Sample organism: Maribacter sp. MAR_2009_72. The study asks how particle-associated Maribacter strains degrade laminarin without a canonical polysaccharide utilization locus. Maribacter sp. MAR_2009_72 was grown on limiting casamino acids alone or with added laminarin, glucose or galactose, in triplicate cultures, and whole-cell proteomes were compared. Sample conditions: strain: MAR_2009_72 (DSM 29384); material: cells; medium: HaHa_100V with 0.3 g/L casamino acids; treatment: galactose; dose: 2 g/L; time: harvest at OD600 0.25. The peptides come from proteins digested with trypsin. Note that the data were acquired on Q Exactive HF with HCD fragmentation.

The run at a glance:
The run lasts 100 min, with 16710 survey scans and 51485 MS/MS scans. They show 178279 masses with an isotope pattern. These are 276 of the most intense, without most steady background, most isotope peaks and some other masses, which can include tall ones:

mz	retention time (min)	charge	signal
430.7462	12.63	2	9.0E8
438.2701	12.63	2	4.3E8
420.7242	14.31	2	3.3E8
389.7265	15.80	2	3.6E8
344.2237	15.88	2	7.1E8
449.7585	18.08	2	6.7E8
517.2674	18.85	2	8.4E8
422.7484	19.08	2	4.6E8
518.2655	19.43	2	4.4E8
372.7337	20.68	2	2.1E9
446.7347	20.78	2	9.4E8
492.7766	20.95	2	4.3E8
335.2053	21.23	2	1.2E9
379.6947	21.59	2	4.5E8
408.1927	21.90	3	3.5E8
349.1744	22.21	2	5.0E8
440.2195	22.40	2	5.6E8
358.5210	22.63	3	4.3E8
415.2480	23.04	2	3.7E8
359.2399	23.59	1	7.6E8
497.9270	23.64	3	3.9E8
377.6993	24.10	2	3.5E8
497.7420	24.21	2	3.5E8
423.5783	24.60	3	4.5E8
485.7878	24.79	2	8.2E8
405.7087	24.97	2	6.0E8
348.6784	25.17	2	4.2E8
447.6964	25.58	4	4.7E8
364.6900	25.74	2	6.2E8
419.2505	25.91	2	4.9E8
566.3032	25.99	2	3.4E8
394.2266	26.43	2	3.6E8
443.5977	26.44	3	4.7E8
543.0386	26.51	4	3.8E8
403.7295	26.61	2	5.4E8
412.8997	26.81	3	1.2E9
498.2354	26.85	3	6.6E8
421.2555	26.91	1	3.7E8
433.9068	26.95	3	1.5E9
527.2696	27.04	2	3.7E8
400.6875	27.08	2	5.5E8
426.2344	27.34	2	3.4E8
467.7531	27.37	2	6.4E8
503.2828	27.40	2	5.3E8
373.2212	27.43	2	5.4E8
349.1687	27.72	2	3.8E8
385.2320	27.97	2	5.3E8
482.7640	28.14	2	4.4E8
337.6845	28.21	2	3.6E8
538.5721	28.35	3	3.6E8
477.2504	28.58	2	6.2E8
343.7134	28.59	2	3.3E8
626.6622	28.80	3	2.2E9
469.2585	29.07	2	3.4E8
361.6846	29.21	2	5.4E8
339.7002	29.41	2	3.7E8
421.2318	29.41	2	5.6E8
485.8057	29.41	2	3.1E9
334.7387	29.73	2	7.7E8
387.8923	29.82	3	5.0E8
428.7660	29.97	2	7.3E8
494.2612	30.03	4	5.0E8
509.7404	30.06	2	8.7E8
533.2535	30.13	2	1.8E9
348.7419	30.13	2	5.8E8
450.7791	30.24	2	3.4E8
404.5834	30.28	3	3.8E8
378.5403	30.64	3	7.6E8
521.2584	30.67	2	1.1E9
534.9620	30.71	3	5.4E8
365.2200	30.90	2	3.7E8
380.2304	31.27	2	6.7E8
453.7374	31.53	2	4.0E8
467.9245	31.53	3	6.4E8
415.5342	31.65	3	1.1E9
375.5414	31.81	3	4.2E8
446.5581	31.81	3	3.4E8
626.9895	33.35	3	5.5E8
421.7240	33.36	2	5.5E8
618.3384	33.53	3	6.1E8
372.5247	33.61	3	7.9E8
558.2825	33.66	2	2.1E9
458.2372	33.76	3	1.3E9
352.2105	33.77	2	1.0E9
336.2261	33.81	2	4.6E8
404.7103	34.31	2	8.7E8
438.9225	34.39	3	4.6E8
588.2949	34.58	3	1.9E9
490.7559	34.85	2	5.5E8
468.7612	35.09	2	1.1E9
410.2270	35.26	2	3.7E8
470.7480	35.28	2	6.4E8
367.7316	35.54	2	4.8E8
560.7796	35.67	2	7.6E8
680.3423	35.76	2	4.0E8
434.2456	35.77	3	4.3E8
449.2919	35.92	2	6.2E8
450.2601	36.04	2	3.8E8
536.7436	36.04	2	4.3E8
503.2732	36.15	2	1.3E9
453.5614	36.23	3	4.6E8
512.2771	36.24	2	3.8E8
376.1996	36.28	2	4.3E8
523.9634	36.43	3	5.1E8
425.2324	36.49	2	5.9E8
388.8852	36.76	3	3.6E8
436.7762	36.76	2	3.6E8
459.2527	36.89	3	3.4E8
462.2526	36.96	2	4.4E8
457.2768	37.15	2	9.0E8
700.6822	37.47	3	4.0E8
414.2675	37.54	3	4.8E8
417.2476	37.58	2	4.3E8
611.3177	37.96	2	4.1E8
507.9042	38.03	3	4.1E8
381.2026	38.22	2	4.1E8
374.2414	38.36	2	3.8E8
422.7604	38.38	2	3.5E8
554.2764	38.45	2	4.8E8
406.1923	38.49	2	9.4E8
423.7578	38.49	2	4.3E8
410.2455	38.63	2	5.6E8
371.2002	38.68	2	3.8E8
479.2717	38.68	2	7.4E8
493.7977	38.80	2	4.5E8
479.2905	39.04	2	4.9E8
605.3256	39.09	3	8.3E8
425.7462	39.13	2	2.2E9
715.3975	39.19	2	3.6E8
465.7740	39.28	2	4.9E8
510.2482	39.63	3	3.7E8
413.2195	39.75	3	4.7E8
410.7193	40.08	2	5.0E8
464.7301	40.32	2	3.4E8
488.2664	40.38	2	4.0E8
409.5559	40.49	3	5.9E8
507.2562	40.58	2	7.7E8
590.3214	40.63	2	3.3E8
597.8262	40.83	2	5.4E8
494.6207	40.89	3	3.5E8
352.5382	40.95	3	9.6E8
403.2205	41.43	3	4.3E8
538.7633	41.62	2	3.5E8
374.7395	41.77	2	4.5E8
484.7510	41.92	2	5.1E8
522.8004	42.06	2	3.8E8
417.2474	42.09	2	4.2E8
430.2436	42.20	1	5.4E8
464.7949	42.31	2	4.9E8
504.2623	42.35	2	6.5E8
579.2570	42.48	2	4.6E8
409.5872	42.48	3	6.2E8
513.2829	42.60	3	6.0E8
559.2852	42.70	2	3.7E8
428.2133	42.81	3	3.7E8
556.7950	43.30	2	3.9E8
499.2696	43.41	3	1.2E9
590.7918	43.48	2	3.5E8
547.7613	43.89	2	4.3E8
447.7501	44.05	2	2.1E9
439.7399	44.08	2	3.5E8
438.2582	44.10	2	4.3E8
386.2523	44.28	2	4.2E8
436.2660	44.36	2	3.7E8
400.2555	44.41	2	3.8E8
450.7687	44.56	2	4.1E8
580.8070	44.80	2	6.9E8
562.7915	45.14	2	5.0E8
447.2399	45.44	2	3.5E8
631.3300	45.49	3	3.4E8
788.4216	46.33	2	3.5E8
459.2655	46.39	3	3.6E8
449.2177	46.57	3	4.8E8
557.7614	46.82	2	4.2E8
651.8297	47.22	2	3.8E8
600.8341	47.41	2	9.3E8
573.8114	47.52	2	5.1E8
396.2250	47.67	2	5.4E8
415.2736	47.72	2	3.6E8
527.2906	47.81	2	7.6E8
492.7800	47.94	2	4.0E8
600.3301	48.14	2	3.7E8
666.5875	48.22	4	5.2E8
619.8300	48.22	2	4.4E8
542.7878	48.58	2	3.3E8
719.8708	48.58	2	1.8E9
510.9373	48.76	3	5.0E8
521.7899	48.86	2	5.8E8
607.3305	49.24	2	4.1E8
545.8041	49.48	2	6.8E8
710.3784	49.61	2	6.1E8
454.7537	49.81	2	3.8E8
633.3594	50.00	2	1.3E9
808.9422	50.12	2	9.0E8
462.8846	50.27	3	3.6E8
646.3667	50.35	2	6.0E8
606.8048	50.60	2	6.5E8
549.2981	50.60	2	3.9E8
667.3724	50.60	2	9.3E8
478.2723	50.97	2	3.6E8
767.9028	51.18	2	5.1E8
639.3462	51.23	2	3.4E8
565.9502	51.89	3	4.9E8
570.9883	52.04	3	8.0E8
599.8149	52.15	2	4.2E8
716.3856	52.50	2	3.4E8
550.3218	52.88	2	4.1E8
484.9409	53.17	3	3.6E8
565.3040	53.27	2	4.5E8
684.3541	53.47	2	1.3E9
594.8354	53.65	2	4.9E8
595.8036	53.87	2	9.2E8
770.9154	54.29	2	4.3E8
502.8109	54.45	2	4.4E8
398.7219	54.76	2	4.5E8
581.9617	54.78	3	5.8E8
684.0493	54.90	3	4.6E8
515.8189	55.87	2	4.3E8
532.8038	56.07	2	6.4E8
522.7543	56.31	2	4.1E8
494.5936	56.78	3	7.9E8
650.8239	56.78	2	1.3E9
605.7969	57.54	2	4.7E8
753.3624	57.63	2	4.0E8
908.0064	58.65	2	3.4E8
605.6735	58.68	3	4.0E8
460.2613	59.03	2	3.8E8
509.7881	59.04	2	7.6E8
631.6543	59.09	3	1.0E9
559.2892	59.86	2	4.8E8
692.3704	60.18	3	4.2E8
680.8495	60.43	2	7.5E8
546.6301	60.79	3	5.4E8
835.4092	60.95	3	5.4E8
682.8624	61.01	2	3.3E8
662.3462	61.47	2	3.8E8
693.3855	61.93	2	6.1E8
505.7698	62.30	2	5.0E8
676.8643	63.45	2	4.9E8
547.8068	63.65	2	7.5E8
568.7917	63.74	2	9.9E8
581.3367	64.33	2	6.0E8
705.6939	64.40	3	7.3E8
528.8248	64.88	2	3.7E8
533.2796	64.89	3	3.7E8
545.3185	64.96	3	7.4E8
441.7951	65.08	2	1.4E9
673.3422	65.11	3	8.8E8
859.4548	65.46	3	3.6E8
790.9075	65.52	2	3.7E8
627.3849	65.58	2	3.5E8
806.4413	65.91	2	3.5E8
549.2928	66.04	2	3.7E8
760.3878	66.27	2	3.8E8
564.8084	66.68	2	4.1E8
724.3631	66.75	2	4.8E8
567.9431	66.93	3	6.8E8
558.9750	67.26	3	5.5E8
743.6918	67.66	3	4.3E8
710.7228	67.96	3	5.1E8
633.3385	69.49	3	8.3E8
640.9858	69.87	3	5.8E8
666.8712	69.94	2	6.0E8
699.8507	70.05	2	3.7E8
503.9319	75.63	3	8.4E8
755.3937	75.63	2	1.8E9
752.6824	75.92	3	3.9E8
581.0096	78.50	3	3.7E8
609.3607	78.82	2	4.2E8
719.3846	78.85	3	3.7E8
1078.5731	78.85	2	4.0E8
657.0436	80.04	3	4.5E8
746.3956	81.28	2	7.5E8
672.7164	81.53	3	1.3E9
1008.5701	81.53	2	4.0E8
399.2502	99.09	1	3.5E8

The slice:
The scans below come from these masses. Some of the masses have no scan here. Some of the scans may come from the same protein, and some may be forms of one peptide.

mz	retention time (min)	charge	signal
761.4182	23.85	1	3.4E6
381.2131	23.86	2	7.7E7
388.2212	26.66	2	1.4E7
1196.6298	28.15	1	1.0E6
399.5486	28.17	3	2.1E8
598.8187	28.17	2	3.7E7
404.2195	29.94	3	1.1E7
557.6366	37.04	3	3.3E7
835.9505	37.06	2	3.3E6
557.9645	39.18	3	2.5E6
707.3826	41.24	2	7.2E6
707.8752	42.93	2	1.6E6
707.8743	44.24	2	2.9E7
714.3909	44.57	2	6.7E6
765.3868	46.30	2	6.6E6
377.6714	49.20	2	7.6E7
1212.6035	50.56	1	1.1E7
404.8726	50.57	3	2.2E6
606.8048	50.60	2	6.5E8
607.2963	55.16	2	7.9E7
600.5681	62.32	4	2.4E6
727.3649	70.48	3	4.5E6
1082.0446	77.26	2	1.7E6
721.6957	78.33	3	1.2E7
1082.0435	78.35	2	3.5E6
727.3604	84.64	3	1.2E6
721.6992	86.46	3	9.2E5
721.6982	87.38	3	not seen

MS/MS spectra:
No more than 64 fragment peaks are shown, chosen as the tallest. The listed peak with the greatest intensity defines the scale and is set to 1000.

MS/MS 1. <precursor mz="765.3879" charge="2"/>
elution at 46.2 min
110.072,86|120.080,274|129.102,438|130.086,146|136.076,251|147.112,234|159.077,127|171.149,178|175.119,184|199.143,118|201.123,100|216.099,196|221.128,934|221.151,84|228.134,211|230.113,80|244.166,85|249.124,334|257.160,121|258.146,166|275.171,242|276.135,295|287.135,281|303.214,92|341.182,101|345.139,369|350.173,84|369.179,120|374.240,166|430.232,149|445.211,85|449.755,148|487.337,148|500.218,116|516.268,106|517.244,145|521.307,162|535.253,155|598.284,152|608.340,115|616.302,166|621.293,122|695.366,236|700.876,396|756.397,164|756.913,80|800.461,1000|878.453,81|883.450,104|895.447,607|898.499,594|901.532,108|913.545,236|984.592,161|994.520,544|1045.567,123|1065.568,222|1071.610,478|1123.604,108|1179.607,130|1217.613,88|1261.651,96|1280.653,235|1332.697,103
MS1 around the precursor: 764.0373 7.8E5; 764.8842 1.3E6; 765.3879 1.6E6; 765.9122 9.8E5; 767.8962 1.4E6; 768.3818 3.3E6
Peptide call: TFTNAVEASSFVQK at M+1 (confident, 99%)
Ions assigned: 120.08: immonium F | 129.10: y1-H2O | 130.09: y1-NH3 | 147.11: y1 | 221.13: a2 | 249.12: b2 | 257.16: y2-H2O | 258.15: y2-NH3 | 275.17: y2 | 287.14: internal TNA | 350.17: b3 | 374.24: y3 | 517.24: b5-H2O | 521.31: y4 | 535.25: b5 | 608.34: y5 | 616.30: b6-H2O | 695.37: y6 | 895.45: y8 | 994.52: y9 | 1065.57: y10 | 1179.61: y11 | 1280.65: y12

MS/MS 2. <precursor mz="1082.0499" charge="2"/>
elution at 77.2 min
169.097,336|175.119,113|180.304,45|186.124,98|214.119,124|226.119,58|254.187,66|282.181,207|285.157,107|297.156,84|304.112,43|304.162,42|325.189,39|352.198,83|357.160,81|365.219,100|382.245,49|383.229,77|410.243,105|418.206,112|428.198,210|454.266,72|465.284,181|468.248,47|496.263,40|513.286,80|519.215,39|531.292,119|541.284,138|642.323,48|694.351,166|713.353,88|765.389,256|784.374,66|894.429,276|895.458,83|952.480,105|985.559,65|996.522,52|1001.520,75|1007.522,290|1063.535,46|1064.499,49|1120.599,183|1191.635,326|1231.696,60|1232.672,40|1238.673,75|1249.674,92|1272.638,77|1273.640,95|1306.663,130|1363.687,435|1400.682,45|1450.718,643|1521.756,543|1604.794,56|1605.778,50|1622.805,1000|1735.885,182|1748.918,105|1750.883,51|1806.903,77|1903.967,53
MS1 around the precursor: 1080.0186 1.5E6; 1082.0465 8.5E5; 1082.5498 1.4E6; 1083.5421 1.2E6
Peptide call: AGMPAITASGDALLEAYINER (probable, 90%)
Ions assigned: 169.10: internal PA | 175.12: y1 | 282.18: internal PAI | 304.16: y2 | 357.16: b4 | 383.23: internal PAIT | 418.21: y3 | 428.20: b5 | 454.27: internal PAITA | 513.29: a6 | 531.29: y4 | 541.28: b6 | 642.32: b7 | 694.35: y5 | 765.39: y6 | 894.43: y7 | 895.46: y17-NH3 2+ | 952.48: y18 2+ | 1007.52: y8 | 1120.60: y9 | 1191.64: y10 | 1306.66: y11 | 1363.69: y12 | 1450.72: y13 | 1521.76: y14 | 1604.79: y15-H2O | 1605.78: y15-NH3 | 1622.81: y15 | 1735.89: y16 | 1806.90: y17 | 1903.97: y18

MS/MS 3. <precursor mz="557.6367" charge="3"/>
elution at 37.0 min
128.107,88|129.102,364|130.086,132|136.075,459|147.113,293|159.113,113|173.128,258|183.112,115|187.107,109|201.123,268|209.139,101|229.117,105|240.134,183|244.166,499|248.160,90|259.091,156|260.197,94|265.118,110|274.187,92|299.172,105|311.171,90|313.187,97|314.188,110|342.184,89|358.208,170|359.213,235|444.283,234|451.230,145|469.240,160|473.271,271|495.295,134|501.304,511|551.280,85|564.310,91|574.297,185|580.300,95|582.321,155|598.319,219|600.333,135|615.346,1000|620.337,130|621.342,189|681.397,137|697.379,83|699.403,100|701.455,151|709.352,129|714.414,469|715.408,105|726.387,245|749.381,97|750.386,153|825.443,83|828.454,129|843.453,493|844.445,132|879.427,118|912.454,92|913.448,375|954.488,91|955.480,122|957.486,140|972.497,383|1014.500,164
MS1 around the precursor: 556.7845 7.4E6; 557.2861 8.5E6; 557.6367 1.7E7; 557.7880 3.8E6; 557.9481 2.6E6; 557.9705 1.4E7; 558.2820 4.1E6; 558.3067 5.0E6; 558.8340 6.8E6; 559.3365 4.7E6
Peptide call: EKAAISVEEVNGPSIK (likely, 70%) / EKAALSVEEVNGPSIK (unlikely, 25%)
Ions assigned (best match): 129.10: y1-H2O | 130.09: y1-NH3 | 147.11: y1 | 159.11: internal SV-CO | 173.13: internal IS-CO | 183.11: internal IS-H2O | 187.11: internal SV | 201.12: internal IS | 229.12: internal VE | 240.13: b2-H2O | 259.09: internal EE | 260.20: y2 | 299.17: y6-H2O 2+ | 311.17: b3-H2O | 444.28: y4 | 495.30: b5-H2O | 501.30: y5 | 582.32: b6-H2O | 598.32: y6-NH3 | 600.33: b6 | 615.35: y6 | 681.40: b7-H2O | 697.38: y7-NH3 | 699.40: b7 | 714.41: y7 | 825.44: y8-H2O | 828.45: b8 | 843.45: y8 | 954.49: y9-H2O | 955.48: y9-NH3 | 957.49: b9 | 972.50: y9

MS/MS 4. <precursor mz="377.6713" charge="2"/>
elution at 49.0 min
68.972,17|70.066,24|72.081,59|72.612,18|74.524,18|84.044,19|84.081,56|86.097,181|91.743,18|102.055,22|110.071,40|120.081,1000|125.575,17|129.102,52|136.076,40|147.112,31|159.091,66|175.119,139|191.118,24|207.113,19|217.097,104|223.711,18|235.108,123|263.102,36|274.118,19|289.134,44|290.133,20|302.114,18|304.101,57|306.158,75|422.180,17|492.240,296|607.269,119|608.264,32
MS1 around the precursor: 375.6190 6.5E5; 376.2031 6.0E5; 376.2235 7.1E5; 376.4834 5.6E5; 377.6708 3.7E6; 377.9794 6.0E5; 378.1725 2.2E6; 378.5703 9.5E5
Peptide call: FSDSNGK (unlikely, 35%)
Ions assigned: 84.08: immonium K-NH3 | 120.08: immonium F | 129.10: y1-H2O | 147.11: y1 | 207.11: a2 | 217.10: b2-H2O | 235.11: b2 | 607.27: y6

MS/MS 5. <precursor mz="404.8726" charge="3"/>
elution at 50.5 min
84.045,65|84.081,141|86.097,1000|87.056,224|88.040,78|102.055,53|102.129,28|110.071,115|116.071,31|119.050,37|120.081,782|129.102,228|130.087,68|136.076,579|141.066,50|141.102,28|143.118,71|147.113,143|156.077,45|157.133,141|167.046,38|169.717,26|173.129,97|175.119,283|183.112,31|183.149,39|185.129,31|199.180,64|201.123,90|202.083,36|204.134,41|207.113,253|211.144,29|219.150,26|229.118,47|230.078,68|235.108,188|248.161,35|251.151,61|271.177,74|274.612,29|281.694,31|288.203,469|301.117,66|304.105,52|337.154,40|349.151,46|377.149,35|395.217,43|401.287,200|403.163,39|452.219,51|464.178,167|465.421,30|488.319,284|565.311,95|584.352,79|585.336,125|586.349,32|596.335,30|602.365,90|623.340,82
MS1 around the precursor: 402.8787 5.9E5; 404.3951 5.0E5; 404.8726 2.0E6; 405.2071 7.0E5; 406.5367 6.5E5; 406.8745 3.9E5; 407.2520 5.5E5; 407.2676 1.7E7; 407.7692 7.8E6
Peptide call: YANDFNSLIR (confident, 99%)
Ions assigned: 86.10: immonium L/I | 87.06: immonium N | 88.04: immonium D | 120.08: immonium F | 136.08: immonium Y | 173.13: internal SL-CO | 175.12: y1 | 183.11: internal SL-H2O | 201.12: internal SL | 202.08: internal NS | 207.11: a2 | 230.08: internal ND | 235.11: b2 | 271.18: y2-NH3 | 288.20: y2 | 301.12: internal AND | 349.15: b3 | 377.15: internal NDF | 401.29: y3 | 464.18: b4 | 488.32: y4 | 584.35: y5-H2O | 585.34: y5-NH3 | 602.37: y5

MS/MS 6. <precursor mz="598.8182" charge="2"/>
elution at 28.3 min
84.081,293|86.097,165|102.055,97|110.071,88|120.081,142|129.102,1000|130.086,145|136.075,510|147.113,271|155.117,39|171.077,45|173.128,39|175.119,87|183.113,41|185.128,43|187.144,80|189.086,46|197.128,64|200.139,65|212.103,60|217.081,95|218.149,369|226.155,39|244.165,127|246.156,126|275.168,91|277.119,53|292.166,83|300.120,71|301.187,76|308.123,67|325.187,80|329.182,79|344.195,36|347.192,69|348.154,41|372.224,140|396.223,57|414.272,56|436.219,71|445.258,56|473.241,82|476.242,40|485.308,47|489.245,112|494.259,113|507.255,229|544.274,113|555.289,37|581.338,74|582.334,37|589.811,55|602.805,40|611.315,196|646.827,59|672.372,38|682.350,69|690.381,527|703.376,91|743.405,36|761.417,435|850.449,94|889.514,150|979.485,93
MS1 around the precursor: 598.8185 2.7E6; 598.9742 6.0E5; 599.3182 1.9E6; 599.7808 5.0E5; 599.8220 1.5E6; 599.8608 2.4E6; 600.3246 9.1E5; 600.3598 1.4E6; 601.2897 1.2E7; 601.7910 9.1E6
Peptide call: SGYKAPVFEAK (confident, 99%)
Ions assigned: 84.08: immonium K-NH3 | 102.06: immonium E | 120.08: immonium F | 129.10: y1-H2O | 130.09: y1-NH3 | 136.08: immonium Y | 147.11: y1 | 197.13: internal PV | 200.14: y2-H2O | 218.15: y2 | 277.12: internal FE | 292.17: internal YK | 308.12: b3 | 329.18: y3-H2O | 344.20: internal PVF | 347.19: y3 | 348.15: internal FEA | 436.22: b4 | 445.26: y8 2+ | 473.24: internal PVFE | 489.25: b5-H2O | 494.26: y4 | 507.26: b5 | 544.27: internal PVFEA | 589.81: precursor-H2O 2+ | 672.37: y6-H2O | 690.38: y6 | 703.38: b7 | 743.41: y7-H2O | 761.42: y7 | 850.45: b8 | 889.51: y8 | 979.49: b9

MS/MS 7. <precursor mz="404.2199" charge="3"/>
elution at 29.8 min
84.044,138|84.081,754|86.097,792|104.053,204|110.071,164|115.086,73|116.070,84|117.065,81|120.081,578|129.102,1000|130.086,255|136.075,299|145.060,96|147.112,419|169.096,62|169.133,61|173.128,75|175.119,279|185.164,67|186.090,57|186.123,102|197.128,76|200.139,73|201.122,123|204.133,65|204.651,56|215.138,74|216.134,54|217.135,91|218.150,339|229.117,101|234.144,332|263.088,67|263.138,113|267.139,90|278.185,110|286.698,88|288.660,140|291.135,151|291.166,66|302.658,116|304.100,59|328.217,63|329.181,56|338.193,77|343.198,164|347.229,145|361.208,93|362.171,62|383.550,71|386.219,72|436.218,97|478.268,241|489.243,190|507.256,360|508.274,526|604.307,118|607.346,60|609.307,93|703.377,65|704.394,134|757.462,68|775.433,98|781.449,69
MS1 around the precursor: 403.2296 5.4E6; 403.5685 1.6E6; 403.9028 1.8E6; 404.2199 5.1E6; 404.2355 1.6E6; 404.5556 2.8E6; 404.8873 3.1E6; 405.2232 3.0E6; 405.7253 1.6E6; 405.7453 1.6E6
Against scan 6, the neutral mass is about 14.02 Da heavier. Shared peaks include that scan's b4, b5, b7, y1 and y2. Shifted by that mass: that scan's y3 to 361.21, y4 to 508.27, y6 to 704.39, y7 to 775.43.
Peptide call: SGYKAPVFE[+14.0157]AK (probable, 90%)
Ions assigned: 84.08: immonium K-NH3 | 117.07: a2 | 120.08: immonium F | 129.10: y1-H2O | 130.09: y1-NH3 | 136.08: immonium Y | 145.06: b2 | 147.11: y1 | 200.14: y2-H2O | 201.12: y2-NH3 | 218.15: y2 | 302.66: b6 2+ | 343.20: y3-H2O | 361.21: y3 | 362.17: internal FE[+14.0157]A | 436.22: b4 | 489.24: b5-H2O | 507.26: b5 | 508.27: y4 | 604.31: b6 | 607.35: y5 | 703.38: b7 | 704.39: y6 | 775.43: y7

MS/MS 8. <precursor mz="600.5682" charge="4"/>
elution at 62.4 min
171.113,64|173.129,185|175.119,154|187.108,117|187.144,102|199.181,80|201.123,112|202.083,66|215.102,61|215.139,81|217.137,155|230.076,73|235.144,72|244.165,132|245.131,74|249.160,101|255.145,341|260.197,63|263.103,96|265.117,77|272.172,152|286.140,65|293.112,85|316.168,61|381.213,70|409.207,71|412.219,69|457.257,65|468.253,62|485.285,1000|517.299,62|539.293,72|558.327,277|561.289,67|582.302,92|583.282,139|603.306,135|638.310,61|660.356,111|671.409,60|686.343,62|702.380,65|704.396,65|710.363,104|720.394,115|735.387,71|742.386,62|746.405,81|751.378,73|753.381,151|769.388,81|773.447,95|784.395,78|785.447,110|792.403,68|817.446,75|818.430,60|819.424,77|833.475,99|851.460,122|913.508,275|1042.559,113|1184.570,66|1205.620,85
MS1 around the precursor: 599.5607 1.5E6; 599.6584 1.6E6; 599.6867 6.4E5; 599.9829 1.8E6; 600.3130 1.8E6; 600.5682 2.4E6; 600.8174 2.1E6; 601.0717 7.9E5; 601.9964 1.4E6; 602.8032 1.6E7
Peptide call: YLKDISLFDVYEGANLPEGKK (probable, 90%)
Ions assigned: 249.16: a2 | 412.22: internal PEGK | 457.26: y9 2+ | 539.29: b9-H2O 2+ | 558.33: y5 | 603.31: y11 2+ | 671.41: y6 | 702.38: b6-H2O | 710.36: y13 2+ | 720.39: b6 | 785.45: y7 | 833.48: b7 | 913.51: y9 | 1042.56: y10 | 1205.62: y11

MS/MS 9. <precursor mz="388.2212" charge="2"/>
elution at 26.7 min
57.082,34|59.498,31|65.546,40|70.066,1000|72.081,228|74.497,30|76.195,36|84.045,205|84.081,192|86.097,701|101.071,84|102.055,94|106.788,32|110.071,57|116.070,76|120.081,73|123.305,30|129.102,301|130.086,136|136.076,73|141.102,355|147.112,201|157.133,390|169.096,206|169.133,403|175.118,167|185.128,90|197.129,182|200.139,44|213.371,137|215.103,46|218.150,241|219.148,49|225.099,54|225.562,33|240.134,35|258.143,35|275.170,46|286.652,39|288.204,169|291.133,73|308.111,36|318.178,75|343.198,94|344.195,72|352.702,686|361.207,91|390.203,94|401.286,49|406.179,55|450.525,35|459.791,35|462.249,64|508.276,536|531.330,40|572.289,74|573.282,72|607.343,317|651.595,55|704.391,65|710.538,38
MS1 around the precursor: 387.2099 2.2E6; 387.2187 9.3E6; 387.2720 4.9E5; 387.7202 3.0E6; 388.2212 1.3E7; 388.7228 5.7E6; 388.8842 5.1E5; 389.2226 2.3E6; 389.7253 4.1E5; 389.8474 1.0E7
Compared with scan 7, this peptide measures about 435.21 Da lighter. The peaks in common include that scan's y1, y2, y3, y4, y5 and y6. Moved by the same mass: scan 7's b6 to 169.10 (b2 here).
Peptide call: APVFE[+14.0157]AK (probable, 90%)
Ions assigned: 70.07: immonium P | 72.08: immonium V | 84.08: immonium K-NH3 | 120.08: immonium F | 129.10: y1-H2O | 130.09: y1-NH3 | 141.10: a2 | 147.11: y1 | 169.10: b2 | 169.13: internal PV-CO | 197.13: internal PV | 200.14: y2-H2O | 215.10: internal E[+14.0157]A | 218.15: y2 | 291.13: internal FE[+14.0157] | 343.20: y3-H2O | 344.20: internal PVF | 352.70: y6 2+ | 361.21: y3 | 390.20: internal VFE[+14.0157] | 508.28: y4 | 607.34: y5 | 704.39: y6

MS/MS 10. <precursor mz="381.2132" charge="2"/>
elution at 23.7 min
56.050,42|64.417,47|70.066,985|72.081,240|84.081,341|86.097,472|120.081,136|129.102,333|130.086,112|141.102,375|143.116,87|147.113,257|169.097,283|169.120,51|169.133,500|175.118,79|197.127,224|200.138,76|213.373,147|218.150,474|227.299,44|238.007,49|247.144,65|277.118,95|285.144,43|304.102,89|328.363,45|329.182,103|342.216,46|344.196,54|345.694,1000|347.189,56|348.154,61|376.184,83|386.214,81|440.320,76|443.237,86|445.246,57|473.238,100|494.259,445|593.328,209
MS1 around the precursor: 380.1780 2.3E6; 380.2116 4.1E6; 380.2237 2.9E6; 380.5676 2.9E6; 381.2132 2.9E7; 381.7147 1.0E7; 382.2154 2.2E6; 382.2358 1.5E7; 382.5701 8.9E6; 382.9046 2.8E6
Compared with scan 9, this peptide measures about 14.02 Da lighter. Shared peaks include scan 9's b2, y1 and y2. Moved by the same mass, divided by the ion's charge: scan 9's y3 to 347.19, y4 to 494.26, y5 to 593.33, y6 2+ to 345.69.
Peptide call: APVFEAK (confident, 99%)
Ions assigned: 70.07: immonium P | 72.08: immonium V | 84.08: immonium K-NH3 | 120.08: immonium F | 129.10: y1-H2O | 130.09: y1-NH3 | 141.10: a2 | 147.11: y1 | 169.10: b2 | 169.13: internal PV-CO | 197.13: internal PV | 200.14: y2-H2O | 218.15: y2 | 247.14: internal VF | 277.12: internal FE | 329.18: y3-H2O | 344.20: internal PVF | 345.69: y6 2+ | 347.19: y3 | 348.15: internal FEA | 376.18: internal VFE | 473.24: internal PVFE | 494.26: y4 | 593.33: y5

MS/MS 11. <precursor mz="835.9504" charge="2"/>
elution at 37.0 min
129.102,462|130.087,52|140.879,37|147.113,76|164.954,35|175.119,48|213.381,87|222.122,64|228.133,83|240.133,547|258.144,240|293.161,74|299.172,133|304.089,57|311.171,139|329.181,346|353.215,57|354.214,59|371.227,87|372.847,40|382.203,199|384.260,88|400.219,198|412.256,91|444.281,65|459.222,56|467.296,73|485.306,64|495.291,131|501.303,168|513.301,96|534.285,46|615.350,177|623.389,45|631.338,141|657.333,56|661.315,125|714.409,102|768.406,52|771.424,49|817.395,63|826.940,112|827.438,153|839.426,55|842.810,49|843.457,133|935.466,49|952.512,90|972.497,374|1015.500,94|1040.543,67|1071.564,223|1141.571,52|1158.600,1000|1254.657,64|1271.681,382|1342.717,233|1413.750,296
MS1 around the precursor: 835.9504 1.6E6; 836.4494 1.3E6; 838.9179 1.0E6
Peptide call: EKAAISVEEVNGPSIK (likely, 70%) / EKAALSVEEVNGPSIK (unlikely, 25%)
Ions assigned (best match): 129.10: y1-H2O | 130.09: y1-NH3 | 147.11: y1 | 240.13: b2-H2O | 258.14: b2 | 311.17: b3-H2O | 329.18: b3 | 371.23: internal AISV | 382.20: b4-H2O | 384.26: internal KAAI | 400.22: b4 | 444.28: y4 | 485.31: a5 | 495.29: b5-H2O | 501.30: y5 | 513.30: b5 | 615.35: y6 | 714.41: y7 | 771.42: y15 2+ | 826.94: precursor-H2O 2+ | 827.44: precursor-NH3 2+ | 843.46: y8 | 972.50: y9 | 1071.56: y10 | 1141.57: y11-NH3 | 1158.60: y11 | 1254.66: y12-NH3 | 1271.68: y12 | 1342.72: y13 | 1413.75: y14

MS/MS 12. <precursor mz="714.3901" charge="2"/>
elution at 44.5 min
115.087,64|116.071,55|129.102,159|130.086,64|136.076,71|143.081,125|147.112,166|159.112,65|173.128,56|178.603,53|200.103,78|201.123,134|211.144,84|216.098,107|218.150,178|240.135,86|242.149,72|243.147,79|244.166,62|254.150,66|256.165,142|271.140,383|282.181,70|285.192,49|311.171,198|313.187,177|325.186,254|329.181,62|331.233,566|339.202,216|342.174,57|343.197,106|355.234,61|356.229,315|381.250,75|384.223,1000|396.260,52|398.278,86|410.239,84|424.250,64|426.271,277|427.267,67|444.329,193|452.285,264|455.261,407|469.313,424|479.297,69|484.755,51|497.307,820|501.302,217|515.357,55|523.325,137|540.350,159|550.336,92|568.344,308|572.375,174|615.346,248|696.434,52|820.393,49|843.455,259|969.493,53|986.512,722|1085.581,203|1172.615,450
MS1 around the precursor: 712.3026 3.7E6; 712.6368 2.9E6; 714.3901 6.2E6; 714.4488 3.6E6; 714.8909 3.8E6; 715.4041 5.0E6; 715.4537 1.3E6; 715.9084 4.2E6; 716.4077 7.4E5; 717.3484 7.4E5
Peptide call: AAISVE[+14.0157]EVNGPSIK (possible, 60%) / AALSVE[+14.0157]EVNGPSIK (unlikely, 25%)
Ions assigned (best match): 115.09: a2 | 129.10: y1-H2O | 130.09: y1-NH3 | 143.08: b2 | 147.11: y1 | 256.17: b3 | 271.14: internal VNG | 325.19: b4-H2O | 343.20: b4 | 426.27: y4-H2O | 484.76: y9-H2O 2+ | 501.30: y5 | 615.35: y6 | 843.46: y8 | 969.49: y9-NH3 | 986.51: y9 | 1085.58: y10 | 1172.62: y11

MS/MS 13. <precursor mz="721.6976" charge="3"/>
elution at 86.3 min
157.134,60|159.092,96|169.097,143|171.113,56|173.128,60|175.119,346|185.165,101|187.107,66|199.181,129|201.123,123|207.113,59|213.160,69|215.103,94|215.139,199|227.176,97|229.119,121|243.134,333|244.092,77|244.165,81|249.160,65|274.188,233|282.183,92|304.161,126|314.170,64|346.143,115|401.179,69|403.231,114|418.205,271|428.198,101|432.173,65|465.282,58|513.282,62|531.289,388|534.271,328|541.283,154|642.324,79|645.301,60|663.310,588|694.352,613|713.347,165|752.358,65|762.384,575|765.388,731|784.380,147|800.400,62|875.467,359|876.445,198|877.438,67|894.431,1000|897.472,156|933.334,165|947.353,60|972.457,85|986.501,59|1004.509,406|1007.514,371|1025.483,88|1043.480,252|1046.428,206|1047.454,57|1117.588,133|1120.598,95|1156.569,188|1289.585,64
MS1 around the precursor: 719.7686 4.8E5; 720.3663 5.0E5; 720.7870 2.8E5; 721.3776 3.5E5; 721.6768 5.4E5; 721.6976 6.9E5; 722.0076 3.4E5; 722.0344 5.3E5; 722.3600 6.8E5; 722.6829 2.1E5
Same neutral mass as scan 2, at another charge, but 9 min later. Recurring here: scan 2's y2, y3, y4, y5, y6, y7, y8 and y9.
Peptide call: AGMPAITASGDALLEAYINER (confident, 99%)
Ions assigned: 169.10: internal PA | 175.12: y1 | 199.18: internal LL-CO | 215.14: internal IT | 227.18: internal LL | 243.13: internal LE | 244.09: internal NE | 282.18: internal PAI | 304.16: y2 | 314.17: internal LEA | 401.18: y3-NH3 | 418.21: y3 | 428.20: b5 | 513.28: y4-H2O | 531.29: y4 | 541.28: b6 | 642.32: b7 | 694.35: y5 | 765.39: y6 | 800.40: b9 | 894.43: y7 | 972.46: b11 | 1007.51: y8 | 1025.48: b12-H2O | 1043.48: b12 | 1120.60: y9 | 1156.57: b13
Looks chimeric with: VDMVDDEELLELVEMEVR (3+, m/z 721.68): 215.10: b2 | 274.19: y2 | 346.14: b3 | 403.23: y3 | 534.27: y4 | 663.31: y5 | 762.38: y6 | 875.47: y7 | 1004.51: y8 | 1046.43: b9 | 1117.59: y9

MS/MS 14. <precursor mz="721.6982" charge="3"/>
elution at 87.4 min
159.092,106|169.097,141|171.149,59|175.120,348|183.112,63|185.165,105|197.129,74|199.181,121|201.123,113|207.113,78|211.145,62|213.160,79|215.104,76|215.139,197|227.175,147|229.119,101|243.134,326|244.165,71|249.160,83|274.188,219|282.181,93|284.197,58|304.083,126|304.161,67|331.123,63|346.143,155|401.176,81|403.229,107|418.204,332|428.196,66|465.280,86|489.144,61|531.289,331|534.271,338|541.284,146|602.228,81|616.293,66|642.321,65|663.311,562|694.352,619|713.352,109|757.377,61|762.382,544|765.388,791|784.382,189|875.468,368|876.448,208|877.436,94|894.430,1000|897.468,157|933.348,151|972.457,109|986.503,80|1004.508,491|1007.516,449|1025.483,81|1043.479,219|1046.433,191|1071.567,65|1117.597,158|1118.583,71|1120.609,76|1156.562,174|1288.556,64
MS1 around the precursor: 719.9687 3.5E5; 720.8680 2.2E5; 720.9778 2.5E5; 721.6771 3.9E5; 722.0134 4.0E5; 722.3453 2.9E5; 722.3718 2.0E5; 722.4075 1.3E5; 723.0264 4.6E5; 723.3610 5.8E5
Same precursor as scan 13. Shared peaks include scan 13's y2, y3, y4, y5, y6, y7, y8 and y9.
Peptide call: AGMPAITASGDALLEAYINER (confident, 99%)
Ions assigned: 169.10: internal PA | 175.12: y1 | 197.13: internal IT-H2O | 199.18: internal LL-CO | 215.14: internal IT | 227.18: internal LL | 243.13: internal LE | 282.18: internal PAI | 304.16: y2 | 331.12: internal ASGD | 401.18: y3-NH3 | 418.20: y3 | 428.20: b5 | 531.29: y4 | 541.28: b6 | 642.32: b7 | 694.35: y5 | 765.39: y6 | 894.43: y7 | 972.46: b11 | 1007.52: y8 | 1025.48: b12-H2O | 1043.48: b12 | 1120.61: y9 | 1156.56: b13

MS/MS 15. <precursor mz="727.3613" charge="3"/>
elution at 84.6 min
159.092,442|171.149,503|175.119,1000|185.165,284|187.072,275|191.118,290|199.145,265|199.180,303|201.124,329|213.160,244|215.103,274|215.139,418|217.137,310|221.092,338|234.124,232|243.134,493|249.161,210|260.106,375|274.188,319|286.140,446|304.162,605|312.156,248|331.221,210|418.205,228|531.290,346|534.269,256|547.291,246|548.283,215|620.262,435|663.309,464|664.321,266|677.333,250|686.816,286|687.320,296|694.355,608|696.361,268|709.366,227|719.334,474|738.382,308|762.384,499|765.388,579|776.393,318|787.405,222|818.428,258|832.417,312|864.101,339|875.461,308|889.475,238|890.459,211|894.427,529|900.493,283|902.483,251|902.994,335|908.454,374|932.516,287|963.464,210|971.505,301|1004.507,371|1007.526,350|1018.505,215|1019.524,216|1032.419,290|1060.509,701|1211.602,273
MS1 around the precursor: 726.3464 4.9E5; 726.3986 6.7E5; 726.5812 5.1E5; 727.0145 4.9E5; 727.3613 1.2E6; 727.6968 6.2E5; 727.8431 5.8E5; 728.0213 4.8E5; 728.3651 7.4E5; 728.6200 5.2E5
Peptide call: AGM[+15.9949]PAITASGDALLEAYINER at M+1 (probable, 90%)
Ions assigned: 175.12: y1 | 304.16: y2 | 418.21: y3 | 531.29: y4 | 677.33: y5-NH3 | 694.36: y5 | 765.39: y6 | 894.43: y7 | 1007.53: y8

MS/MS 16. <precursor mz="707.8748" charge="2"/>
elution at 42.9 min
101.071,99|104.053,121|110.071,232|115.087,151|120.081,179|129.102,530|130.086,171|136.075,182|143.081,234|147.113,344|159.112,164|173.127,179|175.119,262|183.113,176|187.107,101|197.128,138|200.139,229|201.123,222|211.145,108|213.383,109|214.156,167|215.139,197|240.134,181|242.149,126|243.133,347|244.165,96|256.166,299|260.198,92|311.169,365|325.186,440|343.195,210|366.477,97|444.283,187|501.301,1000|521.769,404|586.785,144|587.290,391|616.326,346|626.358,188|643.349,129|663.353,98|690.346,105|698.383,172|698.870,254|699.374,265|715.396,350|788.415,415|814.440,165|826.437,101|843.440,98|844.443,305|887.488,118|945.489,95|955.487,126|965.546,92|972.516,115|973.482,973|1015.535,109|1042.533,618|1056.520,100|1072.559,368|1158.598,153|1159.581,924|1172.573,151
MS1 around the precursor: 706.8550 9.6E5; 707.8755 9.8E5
Peptide call: AAISVEEVN[+0.9840]GPSIK (likely, 70%) / AALSVEEVN[+0.9840]GPSIK (unlikely, 30%)
Ions assigned (best match): 115.09: a2 | 129.10: y1-H2O | 130.09: y1-NH3 | 143.08: b2 | 147.11: y1 | 159.11: internal SV-CO | 173.13: internal IS-CO | 183.11: internal IS-H2O | 187.11: internal SV | 201.12: internal IS | 256.17: b3 | 260.20: y2 | 325.19: b4-H2O | 343.20: b4 | 444.28: y4 | 501.30: y5 | 616.33: y6 | 663.35: y13-H2O 2+ | 698.87: precursor-H2O 2+ | 699.37: precursor-H2O 2+ isotope | 715.40: y7 | 826.44: y8-H2O | 844.44: y8 | 955.49: y9-H2O | 973.48: y9 | 1072.56: y10 | 1159.58: y11

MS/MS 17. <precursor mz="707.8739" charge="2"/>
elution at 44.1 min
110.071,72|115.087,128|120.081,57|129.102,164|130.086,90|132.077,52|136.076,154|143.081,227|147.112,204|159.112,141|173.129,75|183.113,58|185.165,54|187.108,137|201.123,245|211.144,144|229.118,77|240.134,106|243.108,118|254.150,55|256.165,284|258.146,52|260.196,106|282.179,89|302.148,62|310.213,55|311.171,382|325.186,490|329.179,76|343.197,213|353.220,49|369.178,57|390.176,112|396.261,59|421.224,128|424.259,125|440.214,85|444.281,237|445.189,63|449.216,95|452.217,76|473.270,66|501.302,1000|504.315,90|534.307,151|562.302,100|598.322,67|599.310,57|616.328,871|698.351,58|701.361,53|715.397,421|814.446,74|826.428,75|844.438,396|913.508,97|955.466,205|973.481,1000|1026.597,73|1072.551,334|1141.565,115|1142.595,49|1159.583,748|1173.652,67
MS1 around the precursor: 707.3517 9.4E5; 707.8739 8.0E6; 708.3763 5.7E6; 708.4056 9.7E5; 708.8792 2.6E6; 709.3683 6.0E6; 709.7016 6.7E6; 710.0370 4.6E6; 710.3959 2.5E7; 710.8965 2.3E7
Peptide call: AAISVEEVN[+0.9840]GPSIK (likely, 70%) / AALSVEEVN[+0.9840]GPSIK (unlikely, 30%)
Ions assigned (best match): 115.09: a2 | 129.10: y1-H2O | 130.09: y1-NH3 | 143.08: b2 | 147.11: y1 | 159.11: internal SV-CO | 173.13: internal IS-CO | 183.11: internal IS-H2O | 187.11: internal SV | 201.12: internal IS | 229.12: internal VE | 256.17: b3 | 260.20: y2 | 325.19: b4-H2O | 343.20: b4 | 369.18: internal VN[+0.9840]GP | 424.26: b5-H2O | 444.28: y4 | 445.19: internal SVEE | 501.30: y5 | 598.32: y6-H2O | 616.33: y6 | 715.40: y7 | 826.43: y8-H2O | 844.44: y8 | 955.47: y9-H2O | 973.48: y9 | 1072.55: y10 | 1141.57: y11-H2O | 1159.58: y11

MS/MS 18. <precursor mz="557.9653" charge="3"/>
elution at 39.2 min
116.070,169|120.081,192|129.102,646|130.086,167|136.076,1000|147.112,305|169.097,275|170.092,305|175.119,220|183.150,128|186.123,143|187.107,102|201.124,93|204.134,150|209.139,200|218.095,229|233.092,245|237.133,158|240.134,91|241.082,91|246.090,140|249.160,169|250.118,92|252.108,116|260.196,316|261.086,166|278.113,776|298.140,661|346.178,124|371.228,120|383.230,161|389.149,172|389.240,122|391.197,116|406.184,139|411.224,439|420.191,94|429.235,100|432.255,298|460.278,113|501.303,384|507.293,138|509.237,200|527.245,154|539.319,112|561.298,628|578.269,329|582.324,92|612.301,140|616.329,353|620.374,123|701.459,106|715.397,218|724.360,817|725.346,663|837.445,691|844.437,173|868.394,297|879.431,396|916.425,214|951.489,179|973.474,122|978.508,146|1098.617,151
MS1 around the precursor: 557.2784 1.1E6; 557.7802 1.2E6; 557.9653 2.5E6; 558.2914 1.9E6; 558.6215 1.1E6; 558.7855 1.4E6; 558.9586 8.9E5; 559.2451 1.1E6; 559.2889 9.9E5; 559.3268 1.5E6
Peptide call: EKAAISVEEVN[+0.9840]GPSIK (likely, 65%) / EKAALSVEEVN[+0.9840]GPSIK (unlikely, 25%)
Ions assigned (best match): 129.10: y1-H2O | 130.09: y1-NH3 | 147.11: y1 | 240.13: b2-H2O | 260.20: y2 | 501.30: y5 | 582.32: b6-H2O | 616.33: y6 | 715.40: y7 | 844.44: y8 | 973.47: y9

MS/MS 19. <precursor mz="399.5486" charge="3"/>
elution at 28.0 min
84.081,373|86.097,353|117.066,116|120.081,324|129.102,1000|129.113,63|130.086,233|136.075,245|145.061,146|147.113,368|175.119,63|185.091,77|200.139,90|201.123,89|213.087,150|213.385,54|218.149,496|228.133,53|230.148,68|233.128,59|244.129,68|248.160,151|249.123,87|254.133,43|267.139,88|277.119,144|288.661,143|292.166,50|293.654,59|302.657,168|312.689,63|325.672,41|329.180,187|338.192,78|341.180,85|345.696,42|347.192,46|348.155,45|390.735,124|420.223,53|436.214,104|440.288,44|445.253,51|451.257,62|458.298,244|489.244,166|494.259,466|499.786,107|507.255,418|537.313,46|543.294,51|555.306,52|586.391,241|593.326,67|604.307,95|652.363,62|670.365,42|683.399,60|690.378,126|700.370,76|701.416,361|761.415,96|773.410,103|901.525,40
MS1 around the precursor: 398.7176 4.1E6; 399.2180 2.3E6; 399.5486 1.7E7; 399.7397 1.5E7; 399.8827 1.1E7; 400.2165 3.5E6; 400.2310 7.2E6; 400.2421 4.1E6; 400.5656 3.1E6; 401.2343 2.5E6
The same neutral mass as scan 6, in a different charge state and at about the same time. Shared peaks include that scan's b5, y1, y2, y3, y4, y6, y7 and y8 2+.
Peptide call: SGYKAPVFEAK (confident, 99%)
Ions assigned: 84.08: immonium K-NH3 | 117.07: a2 | 120.08: immonium F | 129.10: y1-H2O | 130.09: y1-NH3 | 136.08: immonium Y | 145.06: b2 | 147.11: y1 | 200.14: y2-H2O | 201.12: y2-NH3 | 218.15: y2 | 249.12: internal FE-CO | 254.13: b5 2+ | 277.12: internal FE | 292.17: internal YK | 293.65: b6-H2O 2+ | 302.66: b6 2+ | 329.18: y3-H2O | 345.70: y6 2+ | 347.19: y3 | 348.16: internal FEA | 420.22: internal GYKA | 436.21: b4 | 445.25: y8 2+ | 489.24: b5-H2O | 494.26: y4 | 507.26: b5 | 555.31: y10 2+ | 593.33: y5 | 604.31: b6 | 690.38: y6 | 761.42: y7

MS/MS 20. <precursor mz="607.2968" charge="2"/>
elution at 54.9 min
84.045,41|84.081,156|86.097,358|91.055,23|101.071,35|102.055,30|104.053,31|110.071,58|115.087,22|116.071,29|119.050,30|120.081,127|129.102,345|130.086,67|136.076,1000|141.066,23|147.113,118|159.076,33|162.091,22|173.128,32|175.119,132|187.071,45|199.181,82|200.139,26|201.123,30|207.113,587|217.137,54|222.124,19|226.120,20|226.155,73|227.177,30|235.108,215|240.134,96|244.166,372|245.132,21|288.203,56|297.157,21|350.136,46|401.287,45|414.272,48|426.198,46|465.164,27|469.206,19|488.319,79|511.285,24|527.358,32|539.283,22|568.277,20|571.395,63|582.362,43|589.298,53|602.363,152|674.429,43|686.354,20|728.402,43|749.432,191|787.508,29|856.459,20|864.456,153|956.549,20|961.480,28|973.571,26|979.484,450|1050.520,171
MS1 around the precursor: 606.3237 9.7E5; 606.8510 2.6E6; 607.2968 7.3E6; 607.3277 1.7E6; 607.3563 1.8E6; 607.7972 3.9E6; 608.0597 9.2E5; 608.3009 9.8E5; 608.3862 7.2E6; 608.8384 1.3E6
Compared with scan 5, the neutral mass is about 0.98 Da heavier. Recurring here: scan 5's b2, y1, y2, y3, y4 and y5. Moved by the same mass: that scan's b3 to 350.14, b4 to 465.16.
Peptide call: YAN[+0.9840]DFNSLIR (confident, 99%)
Ions assigned: 86.10: immonium L/I | 120.08: immonium F | 136.08: immonium Y | 159.08: internal AN[+0.9840]-CO | 173.13: internal SL-CO | 175.12: y1 | 187.07: internal AN[+0.9840] | 199.18: internal LI-CO | 201.12: internal SL | 207.11: a2 | 227.18: internal LI | 235.11: b2 | 288.20: y2 | 350.14: b3 | 401.29: y3 | 465.16: b4 | 488.32: y4 | 602.36: y5 | 749.43: y6 | 864.46: y7 | 961.48: y8-H2O | 979.48: y8 | 1050.52: y9

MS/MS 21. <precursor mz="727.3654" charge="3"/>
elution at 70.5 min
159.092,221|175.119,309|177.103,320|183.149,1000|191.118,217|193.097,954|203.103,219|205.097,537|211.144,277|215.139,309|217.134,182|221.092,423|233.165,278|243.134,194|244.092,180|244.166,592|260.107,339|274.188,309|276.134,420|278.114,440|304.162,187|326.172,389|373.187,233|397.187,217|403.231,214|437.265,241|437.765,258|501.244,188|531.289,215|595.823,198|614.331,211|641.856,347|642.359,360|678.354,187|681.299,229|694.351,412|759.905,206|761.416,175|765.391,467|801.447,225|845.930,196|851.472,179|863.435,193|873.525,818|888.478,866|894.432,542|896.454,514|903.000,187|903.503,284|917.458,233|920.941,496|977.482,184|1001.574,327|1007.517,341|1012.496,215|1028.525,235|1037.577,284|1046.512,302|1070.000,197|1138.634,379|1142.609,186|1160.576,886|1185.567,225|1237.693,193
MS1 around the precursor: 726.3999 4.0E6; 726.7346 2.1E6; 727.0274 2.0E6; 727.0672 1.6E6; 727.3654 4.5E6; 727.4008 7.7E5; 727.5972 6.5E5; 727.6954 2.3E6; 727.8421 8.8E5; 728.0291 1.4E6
Peptide call: AGM[+15.9949]PAITASGDALLEAYINER at M+1 (probable, 90%)
Ions assigned: 175.12: y1 | 304.16: y2 | 531.29: y4 | 694.35: y5 | 765.39: y6 | 894.43: y7 | 1007.52: y8

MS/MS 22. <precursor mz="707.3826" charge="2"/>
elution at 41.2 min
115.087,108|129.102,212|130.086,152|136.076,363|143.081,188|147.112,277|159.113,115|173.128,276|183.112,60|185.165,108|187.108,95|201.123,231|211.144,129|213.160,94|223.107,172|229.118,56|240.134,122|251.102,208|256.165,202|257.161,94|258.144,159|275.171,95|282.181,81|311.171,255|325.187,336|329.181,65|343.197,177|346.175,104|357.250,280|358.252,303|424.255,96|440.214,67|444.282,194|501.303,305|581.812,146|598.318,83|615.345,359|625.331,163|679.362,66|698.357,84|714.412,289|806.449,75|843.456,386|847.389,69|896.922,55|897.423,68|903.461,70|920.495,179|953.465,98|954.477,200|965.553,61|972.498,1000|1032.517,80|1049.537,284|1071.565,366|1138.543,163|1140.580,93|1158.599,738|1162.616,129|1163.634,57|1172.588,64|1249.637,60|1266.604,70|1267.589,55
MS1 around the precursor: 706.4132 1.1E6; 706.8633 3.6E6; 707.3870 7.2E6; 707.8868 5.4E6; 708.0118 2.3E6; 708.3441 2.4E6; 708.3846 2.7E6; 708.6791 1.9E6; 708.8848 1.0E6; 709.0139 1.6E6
Peptide call: AAISVEEVNGPSIK (likely, 70%) / AALSVEEVNGPSIK (unlikely, 25%)
Ions assigned (best match): 115.09: a2 | 129.10: y1-H2O | 130.09: y1-NH3 | 143.08: b2 | 147.11: y1 | 159.11: internal SV-CO | 173.13: internal IS-CO | 183.11: internal IS-H2O | 187.11: internal SV | 201.12: internal IS | 229.12: internal VE | 256.17: b3 | 325.19: b4-H2O | 343.20: b4 | 424.26: b5-H2O | 444.28: y4 | 501.30: y5 | 598.32: y6-NH3 | 615.35: y6 | 714.41: y7 | 843.46: y8 | 953.47: b10-NH3 | 972.50: y9 | 1071.57: y10 | 1140.58: y11-H2O | 1158.60: y11 | 1249.64: b13-H2O
Looks chimeric with: YSIENFRVEQK (2+, m/z 706.86): 251.10: b2 | 275.17: y2 | 806.45: y6 | 920.50: y7 | 1049.54: y8 | 1162.62: y9 | 1266.60: b10

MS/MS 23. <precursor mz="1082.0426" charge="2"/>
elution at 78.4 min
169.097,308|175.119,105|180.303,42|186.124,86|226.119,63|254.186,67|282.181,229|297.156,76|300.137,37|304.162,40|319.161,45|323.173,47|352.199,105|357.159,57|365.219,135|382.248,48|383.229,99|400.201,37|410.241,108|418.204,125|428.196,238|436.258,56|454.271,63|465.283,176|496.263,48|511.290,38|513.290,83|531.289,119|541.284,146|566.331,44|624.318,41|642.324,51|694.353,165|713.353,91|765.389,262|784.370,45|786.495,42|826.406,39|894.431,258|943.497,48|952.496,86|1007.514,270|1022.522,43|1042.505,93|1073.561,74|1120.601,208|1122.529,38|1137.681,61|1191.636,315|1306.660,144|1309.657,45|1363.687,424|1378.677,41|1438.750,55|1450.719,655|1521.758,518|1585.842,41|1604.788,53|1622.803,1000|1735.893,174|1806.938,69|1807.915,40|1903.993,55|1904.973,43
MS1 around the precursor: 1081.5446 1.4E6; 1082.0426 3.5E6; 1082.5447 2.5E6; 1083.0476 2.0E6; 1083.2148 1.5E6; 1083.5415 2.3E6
The same neutral mass as scan 13, at another charge, but 8 min earlier. Recurring here: that scan's y2, y3, y4, y5, y6, y7, y8 and y9.
Peptide call: AGMPAITASGDALLEAYINER (confident, 99%)
Ions assigned: 169.10: internal PA | 175.12: y1 | 282.18: internal PAI | 300.14: internal MPA | 304.16: y2 | 357.16: b4 | 383.23: internal PAIT | 400.20: a5 | 418.20: y3 | 428.20: b5 | 513.29: a6 | 531.29: y4 | 541.28: b6 | 624.32: b7-H2O | 642.32: b7 | 694.35: y5 | 765.39: y6 | 894.43: y7 | 952.50: y18 2+ | 1007.51: y8 | 1120.60: y9 | 1191.64: y10 | 1306.66: y11 | 1363.69: y12 | 1450.72: y13 | 1521.76: y14 | 1604.79: y15-H2O | 1622.80: y15 | 1735.89: y16 | 1806.94: y17 | 1903.99: y18

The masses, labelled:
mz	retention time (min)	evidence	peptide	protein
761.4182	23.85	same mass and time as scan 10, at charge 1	APVFEAK	Uncharacterized protein (A0ABY0U4K9)
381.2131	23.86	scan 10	APVFEAK	Uncharacterized protein (A0ABY0U4K9)
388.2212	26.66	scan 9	APVFE[+14.0157]AK	Uncharacterized protein (A0ABY0U4K9)
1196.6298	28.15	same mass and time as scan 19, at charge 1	SGYKAPVFEAK	Uncharacterized protein (A0ABY0U4K9)
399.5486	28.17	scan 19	SGYKAPVFEAK	Uncharacterized protein (A0ABY0U4K9)
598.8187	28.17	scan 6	SGYKAPVFEAK	Uncharacterized protein (A0ABY0U4K9)
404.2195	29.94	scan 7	SGYKAPVFE[+14.0157]AK	Uncharacterized protein (A0ABY0U4K9)
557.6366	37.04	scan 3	EKAAISVEEVNGPSIK (I or L uncertain)	Uncharacterized protein (A0ABY0U4K9)
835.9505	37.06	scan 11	EKAAISVEEVNGPSIK (I or L uncertain)	Uncharacterized protein (A0ABY0U4K9)
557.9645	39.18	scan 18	EKAAISVEEVN[+0.9840]GPSIK (I or L uncertain)	Uncharacterized protein (A0ABY0U4K9)
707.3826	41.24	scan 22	AAISVEEVNGPSIK (I or L uncertain)	Uncharacterized protein (A0ABY0U4K9)
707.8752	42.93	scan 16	AAISVEEVN[+0.9840]GPSIK (I or L uncertain)	Uncharacterized protein (A0ABY0U4K9)
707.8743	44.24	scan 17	AAISVEEVN[+0.9840]GPSIK (I or L uncertain)	Uncharacterized protein (A0ABY0U4K9)
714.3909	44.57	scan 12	AAISVE[+14.0157]EVNGPSIK (I or L uncertain)	Uncharacterized protein (A0ABY0U4K9)
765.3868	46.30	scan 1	TFTNAVEASSFVQK at M+1	-
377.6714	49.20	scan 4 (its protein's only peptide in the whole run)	FSDSNGK (only a guess)	Uncharacterized conserved protein (A0ABY0UC28), if the peptide is right (rests on one peptide)
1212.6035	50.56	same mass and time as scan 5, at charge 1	YANDFNSLIR	Uncharacterized protein (A0ABY0U4K9)
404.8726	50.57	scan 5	YANDFNSLIR	Uncharacterized protein (A0ABY0U4K9)
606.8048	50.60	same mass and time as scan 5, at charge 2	YANDFNSLIR	Uncharacterized protein (A0ABY0U4K9)
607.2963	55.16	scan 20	YAN[+0.9840]DFNSLIR	Uncharacterized protein (A0ABY0U4K9)
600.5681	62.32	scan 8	YLKDISLFDVYEGANLPEGKK	-
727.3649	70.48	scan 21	AGM[+15.9949]PAITASGDALLEAYINER at M+1	-
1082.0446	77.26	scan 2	AGMPAITASGDALLEAYINER	-
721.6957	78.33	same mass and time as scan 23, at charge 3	AGMPAITASGDALLEAYINER	-
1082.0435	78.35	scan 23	AGMPAITASGDALLEAYINER	-
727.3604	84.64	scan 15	AGM[+15.9949]PAITASGDALLEAYINER at M+1	-
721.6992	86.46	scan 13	AGMPAITASGDALLEAYINER	-
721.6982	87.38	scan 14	AGMPAITASGDALLEAYINER	-

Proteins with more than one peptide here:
- Scans 3, 5, 6, 7, 9, 10, 11, 12, 16, 17, 18, 19, 20 and 22: 5 peptides of Uncharacterized protein (SAMN05192545_0659, A0ABY0U4K9, Maribacter dokdonensis). These scans cover residues 62-71, 150-160 and 178-193 of its 216 residues.